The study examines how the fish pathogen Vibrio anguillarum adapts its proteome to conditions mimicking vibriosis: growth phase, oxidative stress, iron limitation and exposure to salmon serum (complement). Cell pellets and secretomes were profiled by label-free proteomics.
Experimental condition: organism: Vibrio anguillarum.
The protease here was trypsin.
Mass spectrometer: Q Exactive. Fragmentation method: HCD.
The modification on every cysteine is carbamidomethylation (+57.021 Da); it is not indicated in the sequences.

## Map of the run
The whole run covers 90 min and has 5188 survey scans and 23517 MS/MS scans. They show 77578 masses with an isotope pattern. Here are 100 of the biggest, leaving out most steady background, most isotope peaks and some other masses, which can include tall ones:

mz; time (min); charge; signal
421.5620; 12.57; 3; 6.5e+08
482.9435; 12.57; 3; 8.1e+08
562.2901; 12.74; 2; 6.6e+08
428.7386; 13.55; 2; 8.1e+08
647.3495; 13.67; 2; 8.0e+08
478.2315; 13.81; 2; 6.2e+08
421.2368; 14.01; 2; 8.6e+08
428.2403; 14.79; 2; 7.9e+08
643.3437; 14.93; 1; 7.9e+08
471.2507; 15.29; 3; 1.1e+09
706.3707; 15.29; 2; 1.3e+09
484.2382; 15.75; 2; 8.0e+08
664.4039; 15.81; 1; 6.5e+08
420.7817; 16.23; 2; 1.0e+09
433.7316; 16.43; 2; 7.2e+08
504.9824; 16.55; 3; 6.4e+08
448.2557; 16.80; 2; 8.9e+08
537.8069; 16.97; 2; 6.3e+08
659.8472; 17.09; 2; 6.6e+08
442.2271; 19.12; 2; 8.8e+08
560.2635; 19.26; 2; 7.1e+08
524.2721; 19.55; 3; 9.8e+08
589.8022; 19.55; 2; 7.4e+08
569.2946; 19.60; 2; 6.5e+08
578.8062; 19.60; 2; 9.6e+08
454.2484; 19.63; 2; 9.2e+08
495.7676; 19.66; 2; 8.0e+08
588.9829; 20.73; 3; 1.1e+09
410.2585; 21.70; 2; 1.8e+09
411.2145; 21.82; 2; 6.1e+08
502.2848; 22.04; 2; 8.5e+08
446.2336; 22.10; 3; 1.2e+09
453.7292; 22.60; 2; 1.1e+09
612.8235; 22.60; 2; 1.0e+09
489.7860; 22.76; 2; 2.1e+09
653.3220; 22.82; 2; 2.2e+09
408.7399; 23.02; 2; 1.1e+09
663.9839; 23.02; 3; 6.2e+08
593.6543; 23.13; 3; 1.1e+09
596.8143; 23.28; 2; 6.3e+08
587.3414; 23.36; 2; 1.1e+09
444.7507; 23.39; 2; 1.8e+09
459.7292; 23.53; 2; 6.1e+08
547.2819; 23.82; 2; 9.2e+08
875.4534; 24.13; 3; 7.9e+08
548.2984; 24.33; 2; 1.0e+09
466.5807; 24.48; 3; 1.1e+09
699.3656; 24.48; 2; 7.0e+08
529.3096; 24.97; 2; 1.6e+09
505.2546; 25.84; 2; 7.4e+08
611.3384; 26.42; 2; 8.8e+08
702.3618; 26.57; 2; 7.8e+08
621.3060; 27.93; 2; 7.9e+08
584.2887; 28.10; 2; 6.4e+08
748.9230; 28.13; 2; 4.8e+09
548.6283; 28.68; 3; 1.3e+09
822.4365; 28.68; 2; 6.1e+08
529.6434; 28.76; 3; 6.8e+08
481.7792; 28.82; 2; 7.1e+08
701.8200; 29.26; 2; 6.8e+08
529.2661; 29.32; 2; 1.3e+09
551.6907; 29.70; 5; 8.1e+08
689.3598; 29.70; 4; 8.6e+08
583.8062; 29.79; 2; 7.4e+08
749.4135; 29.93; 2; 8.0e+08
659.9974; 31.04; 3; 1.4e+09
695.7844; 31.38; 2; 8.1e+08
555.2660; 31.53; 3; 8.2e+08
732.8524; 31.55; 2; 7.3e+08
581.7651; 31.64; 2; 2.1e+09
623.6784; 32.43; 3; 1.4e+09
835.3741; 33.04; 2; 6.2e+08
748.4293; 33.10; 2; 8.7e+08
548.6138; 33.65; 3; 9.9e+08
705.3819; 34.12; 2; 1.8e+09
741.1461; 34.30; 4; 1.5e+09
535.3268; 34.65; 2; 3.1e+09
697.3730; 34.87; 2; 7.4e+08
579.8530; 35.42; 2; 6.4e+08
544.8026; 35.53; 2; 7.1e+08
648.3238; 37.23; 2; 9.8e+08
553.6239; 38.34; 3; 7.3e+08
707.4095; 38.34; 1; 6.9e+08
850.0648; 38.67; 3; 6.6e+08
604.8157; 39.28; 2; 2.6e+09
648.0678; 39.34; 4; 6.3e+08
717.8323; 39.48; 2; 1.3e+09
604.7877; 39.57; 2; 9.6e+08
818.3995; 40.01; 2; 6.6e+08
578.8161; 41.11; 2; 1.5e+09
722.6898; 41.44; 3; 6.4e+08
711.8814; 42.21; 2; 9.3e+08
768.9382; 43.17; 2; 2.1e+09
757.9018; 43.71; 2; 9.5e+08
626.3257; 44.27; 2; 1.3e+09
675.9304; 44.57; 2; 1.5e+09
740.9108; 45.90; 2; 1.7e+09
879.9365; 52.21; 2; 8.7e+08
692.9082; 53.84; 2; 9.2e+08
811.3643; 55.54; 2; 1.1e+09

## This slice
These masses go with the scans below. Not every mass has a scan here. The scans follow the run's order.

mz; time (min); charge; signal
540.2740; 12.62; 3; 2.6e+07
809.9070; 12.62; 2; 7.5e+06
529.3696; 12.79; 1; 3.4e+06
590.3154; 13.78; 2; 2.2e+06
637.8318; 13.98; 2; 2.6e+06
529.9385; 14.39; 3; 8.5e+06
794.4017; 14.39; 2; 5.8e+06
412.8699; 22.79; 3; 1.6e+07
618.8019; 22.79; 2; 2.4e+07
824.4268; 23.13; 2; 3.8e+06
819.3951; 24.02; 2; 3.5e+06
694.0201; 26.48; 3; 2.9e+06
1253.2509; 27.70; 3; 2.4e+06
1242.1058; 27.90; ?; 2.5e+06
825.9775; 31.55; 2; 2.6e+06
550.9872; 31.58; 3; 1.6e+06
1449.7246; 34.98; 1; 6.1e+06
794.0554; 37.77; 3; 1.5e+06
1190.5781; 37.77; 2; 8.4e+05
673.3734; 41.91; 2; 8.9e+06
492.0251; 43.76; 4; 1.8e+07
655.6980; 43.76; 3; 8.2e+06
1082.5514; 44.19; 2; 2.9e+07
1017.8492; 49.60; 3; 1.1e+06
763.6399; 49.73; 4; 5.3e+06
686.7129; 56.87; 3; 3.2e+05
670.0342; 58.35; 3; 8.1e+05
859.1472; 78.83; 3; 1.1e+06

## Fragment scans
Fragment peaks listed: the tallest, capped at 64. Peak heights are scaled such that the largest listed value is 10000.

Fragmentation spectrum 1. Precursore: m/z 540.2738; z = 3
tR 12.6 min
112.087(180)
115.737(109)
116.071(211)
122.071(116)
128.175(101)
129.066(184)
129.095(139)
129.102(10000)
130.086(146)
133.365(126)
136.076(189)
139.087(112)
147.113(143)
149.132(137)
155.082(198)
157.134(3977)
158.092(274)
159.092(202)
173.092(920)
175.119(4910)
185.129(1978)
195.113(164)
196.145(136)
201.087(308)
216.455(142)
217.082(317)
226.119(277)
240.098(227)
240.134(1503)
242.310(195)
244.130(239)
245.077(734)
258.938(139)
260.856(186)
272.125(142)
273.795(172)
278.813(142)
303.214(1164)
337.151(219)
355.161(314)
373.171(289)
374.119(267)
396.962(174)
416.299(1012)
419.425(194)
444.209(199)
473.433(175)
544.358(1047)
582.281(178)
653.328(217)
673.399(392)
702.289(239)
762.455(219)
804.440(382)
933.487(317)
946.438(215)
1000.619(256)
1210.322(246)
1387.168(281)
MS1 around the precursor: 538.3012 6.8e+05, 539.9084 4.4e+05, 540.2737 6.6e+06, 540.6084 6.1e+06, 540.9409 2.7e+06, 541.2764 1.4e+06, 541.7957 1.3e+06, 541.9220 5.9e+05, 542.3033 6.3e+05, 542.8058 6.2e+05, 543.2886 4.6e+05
Rank 1: LAEKDEEMEQIKR [50%]; or IAEKDEEMEQIKR [50%]
The I/L forms fit the peaks equally well.
Assignments, taking the likeliest candidate:
immonium R-17	112.087
a2	157.134
y1-17	158.092
AE-28 internal	173.092
y1	175.119
b2	185.129
AE internal	201.087
DE-28 internal	217.082
KD internal	244.130
DE internal	245.077
y2	303.214
EKD-18 internal	355.161
EKD internal	373.171
DEE internal	374.119
y3	416.299
AEKD internal	444.209
y4	544.358
y10(2+)	653.328
y5	673.399
y6	804.440
y7	933.487

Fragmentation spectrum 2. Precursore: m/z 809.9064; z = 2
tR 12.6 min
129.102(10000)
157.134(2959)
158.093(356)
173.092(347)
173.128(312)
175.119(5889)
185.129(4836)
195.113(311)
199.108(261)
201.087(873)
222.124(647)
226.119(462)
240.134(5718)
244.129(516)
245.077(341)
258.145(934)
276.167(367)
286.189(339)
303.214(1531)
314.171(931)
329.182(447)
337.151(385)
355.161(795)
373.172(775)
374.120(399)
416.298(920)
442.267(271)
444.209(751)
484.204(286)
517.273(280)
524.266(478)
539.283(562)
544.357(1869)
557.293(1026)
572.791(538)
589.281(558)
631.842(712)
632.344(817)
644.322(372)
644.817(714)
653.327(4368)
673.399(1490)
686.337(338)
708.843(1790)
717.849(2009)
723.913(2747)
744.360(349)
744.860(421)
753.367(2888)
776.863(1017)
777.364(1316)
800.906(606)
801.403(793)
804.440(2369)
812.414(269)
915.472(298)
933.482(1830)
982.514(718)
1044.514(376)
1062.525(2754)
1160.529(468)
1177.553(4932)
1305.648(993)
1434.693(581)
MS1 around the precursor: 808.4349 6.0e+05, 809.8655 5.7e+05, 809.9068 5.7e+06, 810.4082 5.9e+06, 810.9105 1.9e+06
Rank 1: LAEKDEEMEQIKR [45%]; or IAEKDEEMEQIKR [45%]
The I/L forms fit the peaks equally well.
Assignments, taking the likeliest candidate:
a2	157.134
y1-17	158.093
AE-28 internal	173.092
y1	175.119
b2	185.129
AE internal	201.087
EK-18 internal	240.134
KD internal	244.129
DE internal	245.077
EK internal	258.145
y2-17	286.189
y2	303.214
b3	314.171
AEK internal	329.182
EKD-18 internal	355.161
EKD internal	373.172
DEE internal	374.120
y3	416.298
b4	442.267
AEKD internal	444.209
b5-18	539.283
y4	544.357
b5	557.293
y9(2+)	589.281
y10-18(2+)	644.322
y10-17(2+)	644.817
y10(2+)	653.327
y5	673.399
b6	686.337
y11-18(2+)	708.843
y11(2+)	717.849
y12-18(2+)	744.360
y12-17(2+)	744.860
y12(2+)	753.367
p-18(2+)	800.906
p-17(2+)	801.403
y6	804.440
y7-18	915.472
y7	933.482
y8-18	1044.514
y8	1062.525
y9-17	1160.529
y9	1177.553
y10	1305.648
y11	1434.693

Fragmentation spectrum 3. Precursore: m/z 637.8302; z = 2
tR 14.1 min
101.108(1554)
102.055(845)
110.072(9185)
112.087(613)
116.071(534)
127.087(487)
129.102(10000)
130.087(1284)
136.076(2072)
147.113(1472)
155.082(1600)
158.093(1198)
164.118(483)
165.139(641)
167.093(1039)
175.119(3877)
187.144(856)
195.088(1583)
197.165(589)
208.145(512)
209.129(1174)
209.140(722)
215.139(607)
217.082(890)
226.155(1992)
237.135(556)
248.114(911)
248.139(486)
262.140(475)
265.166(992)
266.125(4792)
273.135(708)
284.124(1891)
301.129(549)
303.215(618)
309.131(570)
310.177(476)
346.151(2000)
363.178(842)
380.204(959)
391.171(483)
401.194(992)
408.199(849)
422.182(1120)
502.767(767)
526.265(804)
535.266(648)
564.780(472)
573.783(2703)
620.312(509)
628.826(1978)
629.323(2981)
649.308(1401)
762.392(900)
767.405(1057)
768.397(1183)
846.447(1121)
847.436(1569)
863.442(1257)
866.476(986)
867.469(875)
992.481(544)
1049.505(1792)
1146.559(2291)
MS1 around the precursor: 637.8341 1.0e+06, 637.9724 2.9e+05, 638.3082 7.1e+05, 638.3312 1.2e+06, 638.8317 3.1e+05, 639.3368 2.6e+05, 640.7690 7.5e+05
Rank 1: VNGHVQ[+0.9840]LSTYR [65%]
Assignments:
immonium H	110.072
immonium R-17	112.087
immonium Y	136.076
y1-17	158.093
y1	175.119
NGH internal	309.131
a4	380.204
b4-17	391.171
b4	408.199
y8(2+)	502.767
y4	526.265
p-18(2+)	628.826
p-17(2+)	629.323
y6	768.397
y7	867.469

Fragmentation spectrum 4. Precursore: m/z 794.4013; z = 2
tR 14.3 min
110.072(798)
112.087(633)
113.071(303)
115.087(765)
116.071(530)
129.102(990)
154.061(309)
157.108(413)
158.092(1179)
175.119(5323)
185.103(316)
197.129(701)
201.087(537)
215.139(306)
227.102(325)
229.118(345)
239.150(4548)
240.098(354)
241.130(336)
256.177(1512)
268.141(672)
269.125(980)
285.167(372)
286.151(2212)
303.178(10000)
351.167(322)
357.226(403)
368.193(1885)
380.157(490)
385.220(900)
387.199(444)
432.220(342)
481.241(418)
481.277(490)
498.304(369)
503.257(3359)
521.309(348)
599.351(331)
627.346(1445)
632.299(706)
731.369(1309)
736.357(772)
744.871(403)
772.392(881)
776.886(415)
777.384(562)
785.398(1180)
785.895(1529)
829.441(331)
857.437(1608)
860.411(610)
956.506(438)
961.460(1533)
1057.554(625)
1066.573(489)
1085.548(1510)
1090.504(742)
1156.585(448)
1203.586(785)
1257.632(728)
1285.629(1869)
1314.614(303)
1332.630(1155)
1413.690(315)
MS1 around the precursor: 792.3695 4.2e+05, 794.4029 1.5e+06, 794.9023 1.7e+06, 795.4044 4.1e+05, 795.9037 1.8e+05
Rank 1: VRELETEVEAEQR [99%]
Assignments:
immonium R-17	112.087
y1-18	157.108
y1-17	158.092
y1	175.119
EA internal	201.087
EV internal	229.118
b2-17	239.150
b2	256.177
y2-18	285.167
y2-17	286.151
y2	303.178
a3	357.226
b3-17	368.193
b3	385.220
y3	432.220
b4-17	481.277
b4	498.304
y4	503.257
a5	599.351
b5	627.346
y5	632.299
y6	731.369
y12-17(2+)	736.357
y12(2+)	744.871
p-18(2+)	785.398
p-17(2+)	785.895
a7	829.441
b7	857.437
y7	860.411
b8	956.506
y8	961.460
a9	1057.554
b9	1085.548
y9	1090.504
b10	1156.585
y10	1203.586
a11	1257.632
b11	1285.629
y11-18	1314.614
y11	1332.630
b12	1413.690

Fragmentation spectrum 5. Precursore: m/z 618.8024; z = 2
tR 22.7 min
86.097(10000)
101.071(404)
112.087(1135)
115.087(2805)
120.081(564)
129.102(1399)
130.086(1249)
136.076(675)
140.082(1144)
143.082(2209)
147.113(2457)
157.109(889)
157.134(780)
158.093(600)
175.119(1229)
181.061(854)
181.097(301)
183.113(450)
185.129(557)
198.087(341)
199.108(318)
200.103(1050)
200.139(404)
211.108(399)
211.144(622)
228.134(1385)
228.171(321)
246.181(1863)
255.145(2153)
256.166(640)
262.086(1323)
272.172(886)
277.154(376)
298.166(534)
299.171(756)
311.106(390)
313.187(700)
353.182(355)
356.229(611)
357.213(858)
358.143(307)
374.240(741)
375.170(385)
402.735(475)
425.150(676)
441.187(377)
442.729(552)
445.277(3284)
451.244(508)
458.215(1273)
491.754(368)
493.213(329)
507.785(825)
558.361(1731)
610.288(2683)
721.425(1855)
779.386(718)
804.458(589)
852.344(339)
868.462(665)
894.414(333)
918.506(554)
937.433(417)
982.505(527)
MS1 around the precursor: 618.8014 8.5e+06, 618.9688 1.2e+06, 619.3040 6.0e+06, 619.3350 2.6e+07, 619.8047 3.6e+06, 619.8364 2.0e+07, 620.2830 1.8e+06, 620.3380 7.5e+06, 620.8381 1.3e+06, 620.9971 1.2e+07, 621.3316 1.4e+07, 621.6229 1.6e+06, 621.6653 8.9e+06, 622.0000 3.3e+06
Rank 1: RWDFCSIPR [99%]
Assignments:
immonium L/I	86.097
immonium R-17	112.087
immonium F	120.081
y1-18	157.109
y1-17	158.093
y1	175.119
y4-17(2+)	228.134
y2-17	255.145
y2	272.172
b3-17	441.187
b3	458.215
p-17(2+)	610.288
y6	779.386
b6	852.344
y7	894.414
Likely also present: AALNM[+15.9949]YIAQVK/2 at m/z 619.33, with b2 143.082, y1 147.113, y2 246.181, b3 256.166, y3 374.240, y4 445.277, y5 558.361, y6 721.425, y7 868.462, y8 982.505

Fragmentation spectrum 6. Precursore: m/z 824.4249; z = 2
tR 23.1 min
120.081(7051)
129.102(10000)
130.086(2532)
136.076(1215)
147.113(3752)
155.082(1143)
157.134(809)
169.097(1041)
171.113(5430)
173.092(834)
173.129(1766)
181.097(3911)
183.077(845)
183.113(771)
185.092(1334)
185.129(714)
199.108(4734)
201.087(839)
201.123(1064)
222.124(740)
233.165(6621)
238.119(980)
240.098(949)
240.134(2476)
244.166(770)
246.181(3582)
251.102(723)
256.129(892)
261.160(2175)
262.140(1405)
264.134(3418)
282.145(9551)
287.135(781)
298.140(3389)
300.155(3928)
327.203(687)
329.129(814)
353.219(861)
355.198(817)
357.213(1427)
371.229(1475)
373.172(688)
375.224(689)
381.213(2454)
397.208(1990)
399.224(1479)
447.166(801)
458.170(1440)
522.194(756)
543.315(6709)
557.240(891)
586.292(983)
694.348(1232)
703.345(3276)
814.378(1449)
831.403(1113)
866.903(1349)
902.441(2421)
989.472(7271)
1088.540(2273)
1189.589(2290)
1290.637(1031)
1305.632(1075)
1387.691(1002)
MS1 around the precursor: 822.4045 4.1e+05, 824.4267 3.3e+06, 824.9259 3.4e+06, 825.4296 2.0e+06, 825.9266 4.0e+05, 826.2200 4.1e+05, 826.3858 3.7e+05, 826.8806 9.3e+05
Rank 1: LFPTTVSAQCPAEVK [99%]
Assignments:
immonium F	120.081
y1-18	129.102
y1-17	130.086
y1	147.113
PA internal	169.097
PT-28 internal	171.113
AE-28 internal	173.092
TV-28 internal	173.129
PT-18 internal	181.097
AE-18 internal	183.077
TV-18 internal	183.113
PT internal	199.108
AE internal	201.087
TV internal	201.123
a2	233.165
y2	246.181
b2	261.160
PTT-18 internal	282.145
SAQ internal	287.135
PAE internal	298.140
PTT internal	300.155
CPA internal	329.129
y3-18	357.213
y3	375.224
PAEV internal	397.208
PTTV internal	399.224
SAQC internal	447.166
CPAE internal	458.170
y5	543.315
y11-18(2+)	586.292
y13(2+)	694.348
y6	703.345
y7-17	814.378
y7	831.403
y8	902.441
y9	989.472
y10	1088.540
y11	1189.589
y12	1290.637
y13	1387.691

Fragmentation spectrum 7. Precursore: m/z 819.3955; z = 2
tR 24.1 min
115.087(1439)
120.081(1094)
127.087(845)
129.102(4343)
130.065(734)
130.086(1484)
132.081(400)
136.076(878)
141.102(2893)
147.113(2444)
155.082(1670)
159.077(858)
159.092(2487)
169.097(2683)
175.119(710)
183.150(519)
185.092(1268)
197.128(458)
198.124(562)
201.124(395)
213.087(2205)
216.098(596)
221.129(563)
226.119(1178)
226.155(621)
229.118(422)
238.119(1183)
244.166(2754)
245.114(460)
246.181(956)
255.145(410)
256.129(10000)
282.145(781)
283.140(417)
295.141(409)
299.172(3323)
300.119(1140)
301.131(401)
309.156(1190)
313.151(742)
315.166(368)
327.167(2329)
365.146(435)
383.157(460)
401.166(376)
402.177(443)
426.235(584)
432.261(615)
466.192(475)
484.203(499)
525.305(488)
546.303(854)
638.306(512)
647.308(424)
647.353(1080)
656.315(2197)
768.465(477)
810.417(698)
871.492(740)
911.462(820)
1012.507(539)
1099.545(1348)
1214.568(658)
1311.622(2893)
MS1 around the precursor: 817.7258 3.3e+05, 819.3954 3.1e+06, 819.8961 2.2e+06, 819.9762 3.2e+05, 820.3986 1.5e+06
Rank 1: TGPAPDSTTYTNWVK [99%]
Assignments:
GP-28 internal	127.087
y1-18	129.102
y1-17	130.086
immonium Y	136.076
PA-28 internal	141.102
y1	147.113
GP internal	155.082
b2	159.077
immonium W	159.092
PA internal	169.097
PD-28 internal	185.092
PD internal	213.087
TN internal	216.098
GPA internal	226.119
b3-18	238.119
y2	246.181
b3	256.129
a4	299.172
PDS internal	300.119
NW internal	301.131
b4-18	309.156
b4	327.167
PDST internal	401.166
TNW internal	402.177
y3	432.261
y4	546.303
y11-18(2+)	647.308
y5	647.353
y11(2+)	656.315
y6	810.417
y7	911.462
y8	1012.507
y9	1099.545
y10	1214.568
y11	1311.622

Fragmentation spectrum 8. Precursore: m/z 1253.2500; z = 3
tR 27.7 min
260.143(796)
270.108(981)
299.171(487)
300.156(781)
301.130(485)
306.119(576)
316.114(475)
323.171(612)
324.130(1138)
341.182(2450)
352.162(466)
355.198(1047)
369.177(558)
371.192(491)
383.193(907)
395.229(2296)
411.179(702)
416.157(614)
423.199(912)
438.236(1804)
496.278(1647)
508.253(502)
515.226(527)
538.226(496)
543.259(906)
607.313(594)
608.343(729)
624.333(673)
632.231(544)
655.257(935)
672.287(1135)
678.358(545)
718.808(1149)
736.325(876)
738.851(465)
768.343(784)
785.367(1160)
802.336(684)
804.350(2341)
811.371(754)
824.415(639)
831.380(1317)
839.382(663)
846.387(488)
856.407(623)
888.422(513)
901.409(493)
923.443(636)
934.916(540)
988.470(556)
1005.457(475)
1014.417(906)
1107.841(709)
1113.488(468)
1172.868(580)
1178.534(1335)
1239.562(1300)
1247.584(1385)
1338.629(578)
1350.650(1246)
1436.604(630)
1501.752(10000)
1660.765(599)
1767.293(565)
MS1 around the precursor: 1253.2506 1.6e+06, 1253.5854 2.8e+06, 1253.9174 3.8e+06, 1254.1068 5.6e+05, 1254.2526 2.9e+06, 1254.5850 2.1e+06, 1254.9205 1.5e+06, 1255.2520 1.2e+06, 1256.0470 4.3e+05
Rank 1: no confident match

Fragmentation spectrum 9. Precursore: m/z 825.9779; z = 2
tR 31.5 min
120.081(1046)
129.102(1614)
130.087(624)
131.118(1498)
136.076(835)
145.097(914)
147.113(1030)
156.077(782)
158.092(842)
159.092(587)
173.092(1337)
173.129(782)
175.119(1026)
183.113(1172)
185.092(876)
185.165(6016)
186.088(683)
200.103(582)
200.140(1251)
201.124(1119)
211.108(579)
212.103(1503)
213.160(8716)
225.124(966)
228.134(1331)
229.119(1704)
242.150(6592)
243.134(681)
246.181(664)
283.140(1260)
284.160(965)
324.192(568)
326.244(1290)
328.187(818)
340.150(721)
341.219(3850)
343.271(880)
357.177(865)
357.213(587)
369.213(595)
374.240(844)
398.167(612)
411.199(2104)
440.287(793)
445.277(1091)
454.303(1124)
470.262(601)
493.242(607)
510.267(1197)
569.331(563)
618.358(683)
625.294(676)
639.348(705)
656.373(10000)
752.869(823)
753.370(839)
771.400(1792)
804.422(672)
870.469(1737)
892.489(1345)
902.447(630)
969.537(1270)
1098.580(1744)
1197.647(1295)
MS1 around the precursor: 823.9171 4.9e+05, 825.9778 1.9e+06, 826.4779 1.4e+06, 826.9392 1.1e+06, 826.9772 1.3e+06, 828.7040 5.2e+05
Rank 1: IVLQVEVVDPNAQVK [99%]
Assignments:
y1-18	129.102
y1-17	130.087
y1	147.113
NA-28 internal	158.092
a2	185.165
NA internal	186.088
AQ internal	200.103
QV-28 internal	200.140
VE-28 internal	201.124
VE-18 internal	211.108
PN internal	212.103
b2	213.160
QV internal	228.134
VE internal	229.119
LQ internal	242.150
y2	246.181
PNA internal	283.140
b3	326.244
VEV internal	328.187
VLQ internal	341.219
QVE internal	357.177
y3-17	357.213
y3	374.240
DPNA internal	398.167
PNAQ internal	411.199
VLQV internal	440.287
y4	445.277
b4	454.303
LQVE internal	470.262
PNAQV internal	510.267
y6-17	639.348
y6	656.373
y7	771.400
y8	870.469
y9	969.537
y10	1098.580
y11	1197.647

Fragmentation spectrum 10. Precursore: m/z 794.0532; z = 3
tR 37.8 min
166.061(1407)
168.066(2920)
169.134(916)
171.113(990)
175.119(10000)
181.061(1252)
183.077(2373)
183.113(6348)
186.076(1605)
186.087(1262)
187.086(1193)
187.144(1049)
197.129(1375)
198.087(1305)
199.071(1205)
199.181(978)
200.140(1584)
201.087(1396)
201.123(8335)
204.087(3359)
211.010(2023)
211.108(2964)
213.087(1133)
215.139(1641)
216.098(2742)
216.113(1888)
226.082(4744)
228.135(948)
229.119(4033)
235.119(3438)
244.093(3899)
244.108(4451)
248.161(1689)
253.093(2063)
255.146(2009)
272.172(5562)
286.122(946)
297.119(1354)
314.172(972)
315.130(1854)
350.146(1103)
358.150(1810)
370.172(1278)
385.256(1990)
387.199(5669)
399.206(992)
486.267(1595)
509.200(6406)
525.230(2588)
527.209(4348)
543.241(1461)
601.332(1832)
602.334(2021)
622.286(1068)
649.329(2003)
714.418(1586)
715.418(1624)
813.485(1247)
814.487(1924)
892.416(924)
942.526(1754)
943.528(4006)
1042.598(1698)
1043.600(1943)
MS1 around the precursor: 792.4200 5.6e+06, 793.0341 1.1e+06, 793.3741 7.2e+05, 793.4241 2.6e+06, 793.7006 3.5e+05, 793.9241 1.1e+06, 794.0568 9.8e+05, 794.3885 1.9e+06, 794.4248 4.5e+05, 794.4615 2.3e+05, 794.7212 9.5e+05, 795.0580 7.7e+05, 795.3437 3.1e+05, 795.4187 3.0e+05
Rank 1: [-17.0265]-QAENTLLTPHDATLNEYVPDR [90%]
Assignments:
y1	175.119
b2	183.077
AEN-18 internal	297.119
AEN internal	315.130
PHD internal	350.146
y3-17	370.172
y3	387.199
y4	486.267
b5-18	509.200
b5	527.209
b6-18	622.286
y5	649.329
y7	892.416

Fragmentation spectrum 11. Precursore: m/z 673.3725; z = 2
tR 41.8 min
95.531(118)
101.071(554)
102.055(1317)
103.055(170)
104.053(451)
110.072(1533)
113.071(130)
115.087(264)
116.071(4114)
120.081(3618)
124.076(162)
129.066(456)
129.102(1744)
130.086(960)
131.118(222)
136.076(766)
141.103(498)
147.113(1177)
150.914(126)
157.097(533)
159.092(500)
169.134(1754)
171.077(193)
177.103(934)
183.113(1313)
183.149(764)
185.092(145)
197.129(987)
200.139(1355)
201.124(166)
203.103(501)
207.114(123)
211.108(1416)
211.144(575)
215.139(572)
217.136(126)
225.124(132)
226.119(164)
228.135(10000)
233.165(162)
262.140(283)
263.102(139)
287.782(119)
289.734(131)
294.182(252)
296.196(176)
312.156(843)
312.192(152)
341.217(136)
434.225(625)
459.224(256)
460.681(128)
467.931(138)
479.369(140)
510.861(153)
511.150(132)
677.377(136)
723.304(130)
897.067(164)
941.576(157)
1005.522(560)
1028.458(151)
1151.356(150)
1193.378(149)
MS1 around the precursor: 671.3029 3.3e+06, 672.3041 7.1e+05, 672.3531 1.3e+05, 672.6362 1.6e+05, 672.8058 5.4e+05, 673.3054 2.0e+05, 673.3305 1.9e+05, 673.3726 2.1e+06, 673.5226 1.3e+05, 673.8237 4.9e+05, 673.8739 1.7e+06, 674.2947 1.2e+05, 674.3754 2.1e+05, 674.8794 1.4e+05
Rank 1: INLPVDFITADK [60%]
Assignments:
immonium F	120.081
y1-18	129.102
y1-17	130.086
y1	147.113
PV-28 internal	169.134
LP-28 internal	183.149
PV internal	197.129
a2	200.139
b2-17	211.108
LP internal	211.144
IT internal	215.139
b2	228.135
y2	262.140
DF internal	263.102
PVD internal	312.156
b3	341.217
y4	434.225
PVDF internal	459.224
y9	1005.522

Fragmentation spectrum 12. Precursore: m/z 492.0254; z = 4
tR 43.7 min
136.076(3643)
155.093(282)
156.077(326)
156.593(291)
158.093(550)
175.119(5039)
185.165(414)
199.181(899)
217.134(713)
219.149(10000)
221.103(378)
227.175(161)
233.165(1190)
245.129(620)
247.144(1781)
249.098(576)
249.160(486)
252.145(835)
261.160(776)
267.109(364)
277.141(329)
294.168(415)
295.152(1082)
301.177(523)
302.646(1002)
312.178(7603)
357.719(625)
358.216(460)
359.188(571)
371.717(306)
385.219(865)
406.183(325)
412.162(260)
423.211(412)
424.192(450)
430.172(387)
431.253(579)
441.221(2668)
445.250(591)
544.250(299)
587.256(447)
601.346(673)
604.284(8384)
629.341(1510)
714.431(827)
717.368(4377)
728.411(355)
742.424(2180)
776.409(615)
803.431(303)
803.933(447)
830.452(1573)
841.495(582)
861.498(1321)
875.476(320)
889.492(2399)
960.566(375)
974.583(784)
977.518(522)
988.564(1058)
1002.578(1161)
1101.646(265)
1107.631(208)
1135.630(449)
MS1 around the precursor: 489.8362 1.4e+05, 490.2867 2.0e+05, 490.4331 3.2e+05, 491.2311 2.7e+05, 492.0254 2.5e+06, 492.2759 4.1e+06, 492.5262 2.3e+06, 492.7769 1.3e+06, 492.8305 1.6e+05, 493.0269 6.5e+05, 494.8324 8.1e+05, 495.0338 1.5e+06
Rank 1: FVIDRPFLFLIYEHR [99%]
Assignments:
immonium Y	136.076
y2(2+)	156.593
y1-17	158.093
y1	175.119
LI-28 internal	199.181
PF-28 internal	217.134
a2	219.149
LI internal	227.175
FL-28 internal	233.165
PF internal	245.129
b2	247.144
EH-18 internal	249.098
FL internal	261.160
EH internal	267.109
y2-18	294.168
y2-17	295.152
y4(2+)	302.646
y2	312.178
y5(2+)	359.188
IDR internal	385.219
YEH-18 internal	412.162
y3-18	423.211
y3-17	424.192
YEH internal	430.172
y3	441.221
y4-17	587.256
y4	604.284
y5	717.368
b6	728.411
y12(2+)	803.431
y12(2+) iso1	803.933
y6	830.452
b7	875.476
a8	960.566
y7	977.518
b8	988.564
a9	1107.631
b9	1135.630

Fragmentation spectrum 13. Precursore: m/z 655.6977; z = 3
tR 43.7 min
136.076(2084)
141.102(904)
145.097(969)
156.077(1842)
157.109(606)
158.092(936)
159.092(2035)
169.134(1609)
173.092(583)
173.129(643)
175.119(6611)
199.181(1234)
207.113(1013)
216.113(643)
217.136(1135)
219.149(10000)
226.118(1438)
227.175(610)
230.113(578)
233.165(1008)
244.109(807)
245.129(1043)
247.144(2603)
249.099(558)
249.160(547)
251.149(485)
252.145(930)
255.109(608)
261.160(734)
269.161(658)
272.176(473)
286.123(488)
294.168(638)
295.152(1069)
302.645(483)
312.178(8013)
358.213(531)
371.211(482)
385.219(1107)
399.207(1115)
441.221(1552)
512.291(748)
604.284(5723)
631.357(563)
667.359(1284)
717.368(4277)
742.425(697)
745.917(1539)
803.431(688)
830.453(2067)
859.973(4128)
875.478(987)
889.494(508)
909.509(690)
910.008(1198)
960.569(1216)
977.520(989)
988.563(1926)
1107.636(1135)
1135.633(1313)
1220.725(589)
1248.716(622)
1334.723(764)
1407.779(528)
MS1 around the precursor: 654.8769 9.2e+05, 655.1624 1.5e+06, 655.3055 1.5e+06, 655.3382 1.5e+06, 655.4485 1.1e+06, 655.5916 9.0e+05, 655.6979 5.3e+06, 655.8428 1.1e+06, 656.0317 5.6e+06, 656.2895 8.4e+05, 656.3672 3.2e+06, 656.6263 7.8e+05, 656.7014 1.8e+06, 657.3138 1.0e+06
The same neutral mass as scan 12, at another charge and at about the same time. Shared peaks include scan 12's y2, y3, y4, y4(2+), y5, y6, y7 and y12(2+).
Rank 1: FVIDRPFLFLIYEHR [99%]
Assignments:
immonium Y	136.076
y1-18	157.109
y1-17	158.092
y1	175.119
LI-28 internal	199.181
a2	219.149
LI internal	227.175
FL-28 internal	233.165
PF internal	245.129
b2	247.144
FL internal	261.160
y2-18	294.168
y2-17	295.152
y4(2+)	302.645
y2	312.178
PFL internal	358.213
IDR internal	385.219
y3	441.221
y4	604.284
b5	631.357
y5	717.368
y11(2+)	745.917
y12(2+)	803.431
y6	830.453
y13(2+)	859.973
b7	875.478
y14(2+)	909.509
y14(2+) iso1	910.008
a8	960.569
y7	977.520
b8	988.563
a9	1107.636
b9	1135.633
a10	1220.725
b10	1248.716
y10	1334.723

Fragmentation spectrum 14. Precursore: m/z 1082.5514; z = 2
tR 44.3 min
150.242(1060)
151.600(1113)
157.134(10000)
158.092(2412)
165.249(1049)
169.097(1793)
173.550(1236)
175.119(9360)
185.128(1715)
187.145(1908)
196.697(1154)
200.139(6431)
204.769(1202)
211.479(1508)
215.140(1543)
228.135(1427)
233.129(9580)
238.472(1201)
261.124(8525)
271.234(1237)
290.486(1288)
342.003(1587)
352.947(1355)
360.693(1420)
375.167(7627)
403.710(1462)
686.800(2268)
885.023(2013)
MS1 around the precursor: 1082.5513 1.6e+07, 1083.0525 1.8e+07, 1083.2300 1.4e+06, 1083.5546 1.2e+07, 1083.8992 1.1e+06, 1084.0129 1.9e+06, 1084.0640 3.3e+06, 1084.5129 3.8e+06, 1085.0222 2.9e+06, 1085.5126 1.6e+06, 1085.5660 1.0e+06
Rank 1: no peptide assigned

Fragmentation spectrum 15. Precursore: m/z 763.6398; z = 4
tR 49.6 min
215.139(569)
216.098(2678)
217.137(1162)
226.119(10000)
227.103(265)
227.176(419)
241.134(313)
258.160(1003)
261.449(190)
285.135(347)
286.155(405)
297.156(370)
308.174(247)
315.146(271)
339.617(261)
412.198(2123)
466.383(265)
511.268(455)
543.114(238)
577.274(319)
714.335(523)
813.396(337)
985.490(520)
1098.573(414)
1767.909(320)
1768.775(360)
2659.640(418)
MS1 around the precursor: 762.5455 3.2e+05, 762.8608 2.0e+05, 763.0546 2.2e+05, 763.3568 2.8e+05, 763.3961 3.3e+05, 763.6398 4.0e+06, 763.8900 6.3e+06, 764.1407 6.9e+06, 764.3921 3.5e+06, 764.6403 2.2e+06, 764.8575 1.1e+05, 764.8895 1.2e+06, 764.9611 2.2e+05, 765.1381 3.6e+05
Rank 1: TNTGIHFCGGTLIAPQWVLTAVHCLER [60%]
Assignments:
b2	216.098
y2-18	286.155
APQ internal	297.156
GIH internal	308.174
PQW internal	412.198
PQWV internal	511.268
y4	577.274
y5	714.335
y6	813.396
y8	985.490
y9	1098.573

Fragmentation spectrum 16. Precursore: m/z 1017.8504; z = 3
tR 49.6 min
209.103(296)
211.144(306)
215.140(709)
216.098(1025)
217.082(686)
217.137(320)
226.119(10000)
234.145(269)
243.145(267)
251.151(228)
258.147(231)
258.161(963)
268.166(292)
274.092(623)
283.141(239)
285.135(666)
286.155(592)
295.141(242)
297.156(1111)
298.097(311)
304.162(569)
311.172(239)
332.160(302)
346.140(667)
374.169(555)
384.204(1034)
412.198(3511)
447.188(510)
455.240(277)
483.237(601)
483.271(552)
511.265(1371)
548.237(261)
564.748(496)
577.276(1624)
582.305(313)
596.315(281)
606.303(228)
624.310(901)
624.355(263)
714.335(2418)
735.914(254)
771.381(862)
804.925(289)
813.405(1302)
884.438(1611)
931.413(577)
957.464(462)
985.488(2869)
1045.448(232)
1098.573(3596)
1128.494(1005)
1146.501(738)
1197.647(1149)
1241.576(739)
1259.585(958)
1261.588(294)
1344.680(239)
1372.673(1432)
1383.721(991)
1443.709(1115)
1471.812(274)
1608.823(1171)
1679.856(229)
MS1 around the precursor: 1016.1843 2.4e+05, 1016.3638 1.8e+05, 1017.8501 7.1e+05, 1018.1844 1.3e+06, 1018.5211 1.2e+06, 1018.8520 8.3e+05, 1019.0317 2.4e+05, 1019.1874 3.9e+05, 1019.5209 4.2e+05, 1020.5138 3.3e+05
Rank 1: TNTGIHFCGGTLIAPQWVLTAVHCLER [99%]
Assignments:
TL internal	215.140
b2	216.098
PQ internal	226.119
IH internal	251.151
HF internal	285.135
y2-18	286.155
APQ internal	297.156
HC internal	298.097
y2	304.162
b4	374.169
PQW internal	412.198
GIHF internal	455.240
APQW internal	483.237
PQWV internal	511.265
b11-18(2+)	564.748
y4	577.276
a6	596.315
b6-18	606.303
b6	624.310
PQWVL internal	624.355
y5	714.335
b7	771.381
y13(2+)	804.925
y6	813.405
y7	884.438
b8	931.413
y8	985.488
b10	1045.448
y9	1098.573
b11-18	1128.494
b11	1146.501
y10	1197.647
b12-18	1241.576
b12	1259.585
a13	1344.680
b13	1372.673
y11	1383.721
b14	1443.709
y13	1608.823
y14	1679.856

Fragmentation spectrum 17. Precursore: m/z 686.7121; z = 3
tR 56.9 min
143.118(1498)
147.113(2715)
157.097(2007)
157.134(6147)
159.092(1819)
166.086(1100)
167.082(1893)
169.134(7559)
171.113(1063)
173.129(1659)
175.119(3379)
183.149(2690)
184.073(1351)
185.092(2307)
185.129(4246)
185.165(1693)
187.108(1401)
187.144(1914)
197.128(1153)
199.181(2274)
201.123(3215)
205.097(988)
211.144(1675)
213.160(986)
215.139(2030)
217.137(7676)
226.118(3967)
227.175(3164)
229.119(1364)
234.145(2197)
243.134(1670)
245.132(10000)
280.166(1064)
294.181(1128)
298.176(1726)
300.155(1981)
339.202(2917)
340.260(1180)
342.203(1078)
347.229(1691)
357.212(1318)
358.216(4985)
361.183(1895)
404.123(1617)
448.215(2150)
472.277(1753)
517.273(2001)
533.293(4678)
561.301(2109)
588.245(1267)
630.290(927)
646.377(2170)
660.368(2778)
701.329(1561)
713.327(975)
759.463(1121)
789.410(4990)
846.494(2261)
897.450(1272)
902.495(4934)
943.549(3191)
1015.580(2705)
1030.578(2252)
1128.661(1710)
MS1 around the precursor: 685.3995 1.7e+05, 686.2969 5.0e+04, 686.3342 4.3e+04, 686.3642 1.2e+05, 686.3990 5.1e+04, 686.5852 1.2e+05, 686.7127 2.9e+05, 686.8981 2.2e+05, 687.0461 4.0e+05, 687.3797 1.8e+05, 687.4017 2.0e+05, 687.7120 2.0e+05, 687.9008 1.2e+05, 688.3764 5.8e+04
Rank 1: ALAGCDLLTISPSLLGELSK [99%]
Assignments:
y1	147.113
a2	157.134
b2	185.129
y2	234.145
ISP-18 internal	280.166
ISP internal	298.176
LGE internal	300.155
DLL internal	342.203
y3	347.229
AGCD internal	404.123
y9(2+)	472.277
y5	533.293
b6	588.245
y6	646.377
b7	701.329
y7	759.463
y8	846.494
b9-18	897.450
y9	943.549
y10	1030.578

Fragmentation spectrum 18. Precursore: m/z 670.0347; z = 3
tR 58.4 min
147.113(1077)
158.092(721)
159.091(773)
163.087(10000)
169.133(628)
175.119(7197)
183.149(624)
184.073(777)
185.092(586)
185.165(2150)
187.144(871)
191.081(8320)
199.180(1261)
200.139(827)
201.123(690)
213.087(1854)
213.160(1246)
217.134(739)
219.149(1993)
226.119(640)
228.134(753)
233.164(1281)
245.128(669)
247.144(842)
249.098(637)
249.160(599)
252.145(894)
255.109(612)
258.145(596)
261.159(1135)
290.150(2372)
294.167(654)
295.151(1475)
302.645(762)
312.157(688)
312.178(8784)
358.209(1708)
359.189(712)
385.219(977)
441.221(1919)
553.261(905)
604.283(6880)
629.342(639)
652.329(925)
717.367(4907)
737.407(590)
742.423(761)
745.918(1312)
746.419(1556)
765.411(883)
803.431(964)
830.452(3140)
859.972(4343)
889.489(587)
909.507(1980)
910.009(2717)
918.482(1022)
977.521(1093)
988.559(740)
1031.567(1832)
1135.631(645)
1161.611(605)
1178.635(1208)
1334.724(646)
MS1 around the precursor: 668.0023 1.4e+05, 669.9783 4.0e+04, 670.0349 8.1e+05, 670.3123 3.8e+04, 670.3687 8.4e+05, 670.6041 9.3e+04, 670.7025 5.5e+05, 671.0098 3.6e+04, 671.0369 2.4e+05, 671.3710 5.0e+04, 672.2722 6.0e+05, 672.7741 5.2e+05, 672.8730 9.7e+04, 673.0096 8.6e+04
Against scan 12, this peptide measures about 43.01 Da heavier. The peaks in common include that scan's y3, y4, y4(2+), y5, y5(2+), y6, y7 and y12(2+). Shifted by that mass: scan 12's b2 to 290.150, b7 to 918.482, b8 to 1031.567, b9 to 1178.635.
Rank 1: [+43.0058]-FVIDRPFLFLIYEHR [90%]
Assignments:
y1-17	158.092
a1	163.087
y1	175.119
VI-28 internal	185.165
b1	191.081
VI internal	213.160
PF-28 internal	217.134
FL-28 internal	233.164
PF internal	245.128
FL internal	261.159
b2	290.150
y2-18	294.167
y2-17	295.151
y4(2+)	302.645
y2	312.178
y5(2+)	359.189
b3-18	385.219
y3	441.221
y4	604.283
y5	717.367
y11-17(2+)	737.407
y11(2+)	745.918
y11(2+) iso1	746.419
y12(2+)	803.431
y6	830.452
y13(2+)	859.972
y14(2+)	909.507
y14(2+) iso1	910.009
b7	918.482
y7	977.521
b8	1031.567
b9-17	1161.611
b9	1178.635
y10	1334.724

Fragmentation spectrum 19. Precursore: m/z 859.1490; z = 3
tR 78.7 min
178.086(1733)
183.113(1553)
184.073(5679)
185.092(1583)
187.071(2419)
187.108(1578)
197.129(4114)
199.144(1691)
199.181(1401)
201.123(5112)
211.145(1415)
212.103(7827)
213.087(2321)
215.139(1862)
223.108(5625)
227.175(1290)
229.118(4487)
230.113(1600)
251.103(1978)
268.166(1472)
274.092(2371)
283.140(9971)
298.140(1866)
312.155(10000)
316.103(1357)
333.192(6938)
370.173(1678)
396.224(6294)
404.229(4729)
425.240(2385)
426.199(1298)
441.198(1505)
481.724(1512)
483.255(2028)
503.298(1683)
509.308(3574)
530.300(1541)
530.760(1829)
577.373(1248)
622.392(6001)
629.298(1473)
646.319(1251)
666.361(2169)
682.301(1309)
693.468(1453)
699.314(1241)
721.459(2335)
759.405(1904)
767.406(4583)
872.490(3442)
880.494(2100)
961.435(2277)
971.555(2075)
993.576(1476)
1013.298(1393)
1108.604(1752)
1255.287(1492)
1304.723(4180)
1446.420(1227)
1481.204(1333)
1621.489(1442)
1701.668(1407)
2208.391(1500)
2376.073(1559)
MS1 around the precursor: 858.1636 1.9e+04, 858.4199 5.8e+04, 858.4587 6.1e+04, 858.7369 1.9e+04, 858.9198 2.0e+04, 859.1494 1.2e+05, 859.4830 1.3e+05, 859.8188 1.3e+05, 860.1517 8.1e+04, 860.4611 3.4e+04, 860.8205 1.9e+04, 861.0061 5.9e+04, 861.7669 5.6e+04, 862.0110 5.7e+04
Rank 1: YSPNAILLVVSNPVDILTYVAWK [99%]
Assignments:
a2	223.108
b2	251.103
PNA internal	283.140
PVD internal	312.155
y2	333.192
SPNA internal	370.173
PNAI internal	396.224
y3	404.229
PVDI internal	425.240
NPVD internal	426.199
y4	503.298
PNAIL internal	509.308
PNAILL internal	622.392
b6-17	629.298
b6	646.319
y5	666.361
b7	759.405
y6	767.406
b8	872.490
y7	880.494
b9	971.555
y8	993.576
y9	1108.604
y11	1304.723

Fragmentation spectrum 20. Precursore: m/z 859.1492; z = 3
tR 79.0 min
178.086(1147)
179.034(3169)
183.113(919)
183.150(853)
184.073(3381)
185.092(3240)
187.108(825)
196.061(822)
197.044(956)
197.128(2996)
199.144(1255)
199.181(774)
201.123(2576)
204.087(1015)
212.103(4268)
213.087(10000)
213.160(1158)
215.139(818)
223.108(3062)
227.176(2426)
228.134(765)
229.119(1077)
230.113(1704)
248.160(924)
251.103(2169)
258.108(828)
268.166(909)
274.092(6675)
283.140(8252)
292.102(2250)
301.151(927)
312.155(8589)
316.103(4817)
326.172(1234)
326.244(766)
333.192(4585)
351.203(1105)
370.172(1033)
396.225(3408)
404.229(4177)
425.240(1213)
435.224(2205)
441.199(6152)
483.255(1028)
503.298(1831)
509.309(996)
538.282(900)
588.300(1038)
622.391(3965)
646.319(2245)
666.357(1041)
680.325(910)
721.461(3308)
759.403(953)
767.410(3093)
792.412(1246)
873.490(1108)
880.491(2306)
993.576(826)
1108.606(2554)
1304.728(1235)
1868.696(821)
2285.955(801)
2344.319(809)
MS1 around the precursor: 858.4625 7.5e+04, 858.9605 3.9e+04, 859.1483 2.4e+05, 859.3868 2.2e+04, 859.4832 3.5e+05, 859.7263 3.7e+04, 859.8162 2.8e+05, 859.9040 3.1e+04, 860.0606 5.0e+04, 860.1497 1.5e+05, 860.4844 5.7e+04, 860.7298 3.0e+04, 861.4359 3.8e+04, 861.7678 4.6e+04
The same precursor as scan 19 and at about the same time. The peaks in common include scan 19's y3, y4, y5, y6, y7, y8, y9 and y11.
Rank 1: YSPNAILLVVSNPVDILTYVAWK [99%]
Assignments:
a2	223.108
b2	251.103
PNA internal	283.140
VSN internal	301.151
PVD internal	312.155
LLV internal	326.244
y2	333.192
SPNA internal	370.172
PNAI internal	396.225
y3	404.229
PVDI internal	425.240
TYVA internal	435.224
y4	503.298
PNAIL internal	509.309
PNAILL internal	622.391
b6	646.319
y5	666.357
b7	759.403
y6	767.410
y7	880.491
y8	993.576
y9	1108.606
y11	1304.728

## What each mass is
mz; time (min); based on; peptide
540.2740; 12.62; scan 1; LAEKDEEMEQIKR (I or L uncertain)
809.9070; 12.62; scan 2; LAEKDEEMEQIKR (I or L uncertain)
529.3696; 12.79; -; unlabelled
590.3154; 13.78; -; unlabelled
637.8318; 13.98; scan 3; VNGHVQ[+0.9840]LSTYR (uncertain)
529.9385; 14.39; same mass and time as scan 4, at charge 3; VRELETEVEAEQR
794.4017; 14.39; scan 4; VRELETEVEAEQR
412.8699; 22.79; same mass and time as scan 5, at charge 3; RWDFCSIPR
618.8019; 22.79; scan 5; RWDFCSIPR
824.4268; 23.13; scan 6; LFPTTVSAQCPAEVK
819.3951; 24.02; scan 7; TGPAPDSTTYTNWVK
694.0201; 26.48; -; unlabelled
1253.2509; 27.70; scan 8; unlabelled
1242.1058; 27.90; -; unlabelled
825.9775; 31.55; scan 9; IVLQVEVVDPNAQVK
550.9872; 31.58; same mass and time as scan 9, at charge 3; IVLQVEVVDPNAQVK
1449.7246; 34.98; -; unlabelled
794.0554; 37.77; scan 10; [-17.0265]-QAENTLLTPHDATLNEYVPDR
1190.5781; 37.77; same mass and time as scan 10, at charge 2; [-17.0265]-QAENTLLTPHDATLNEYVPDR
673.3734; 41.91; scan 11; INLPVDFITADK (uncertain)
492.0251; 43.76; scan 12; FVIDRPFLFLIYEHR
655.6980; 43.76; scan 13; FVIDRPFLFLIYEHR
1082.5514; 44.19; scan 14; unlabelled
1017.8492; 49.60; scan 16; TNTGIHFCGGTLIAPQWVLTAVHCLER
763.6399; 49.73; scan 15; TNTGIHFCGGTLIAPQWVLTAVHCLER (uncertain)
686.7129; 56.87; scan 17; ALAGCDLLTISPSLLGELSK
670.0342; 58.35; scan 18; [+43.0058]-FVIDRPFLFLIYEHR
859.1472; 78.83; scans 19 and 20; YSPNAILLVVSNPVDILTYVAWK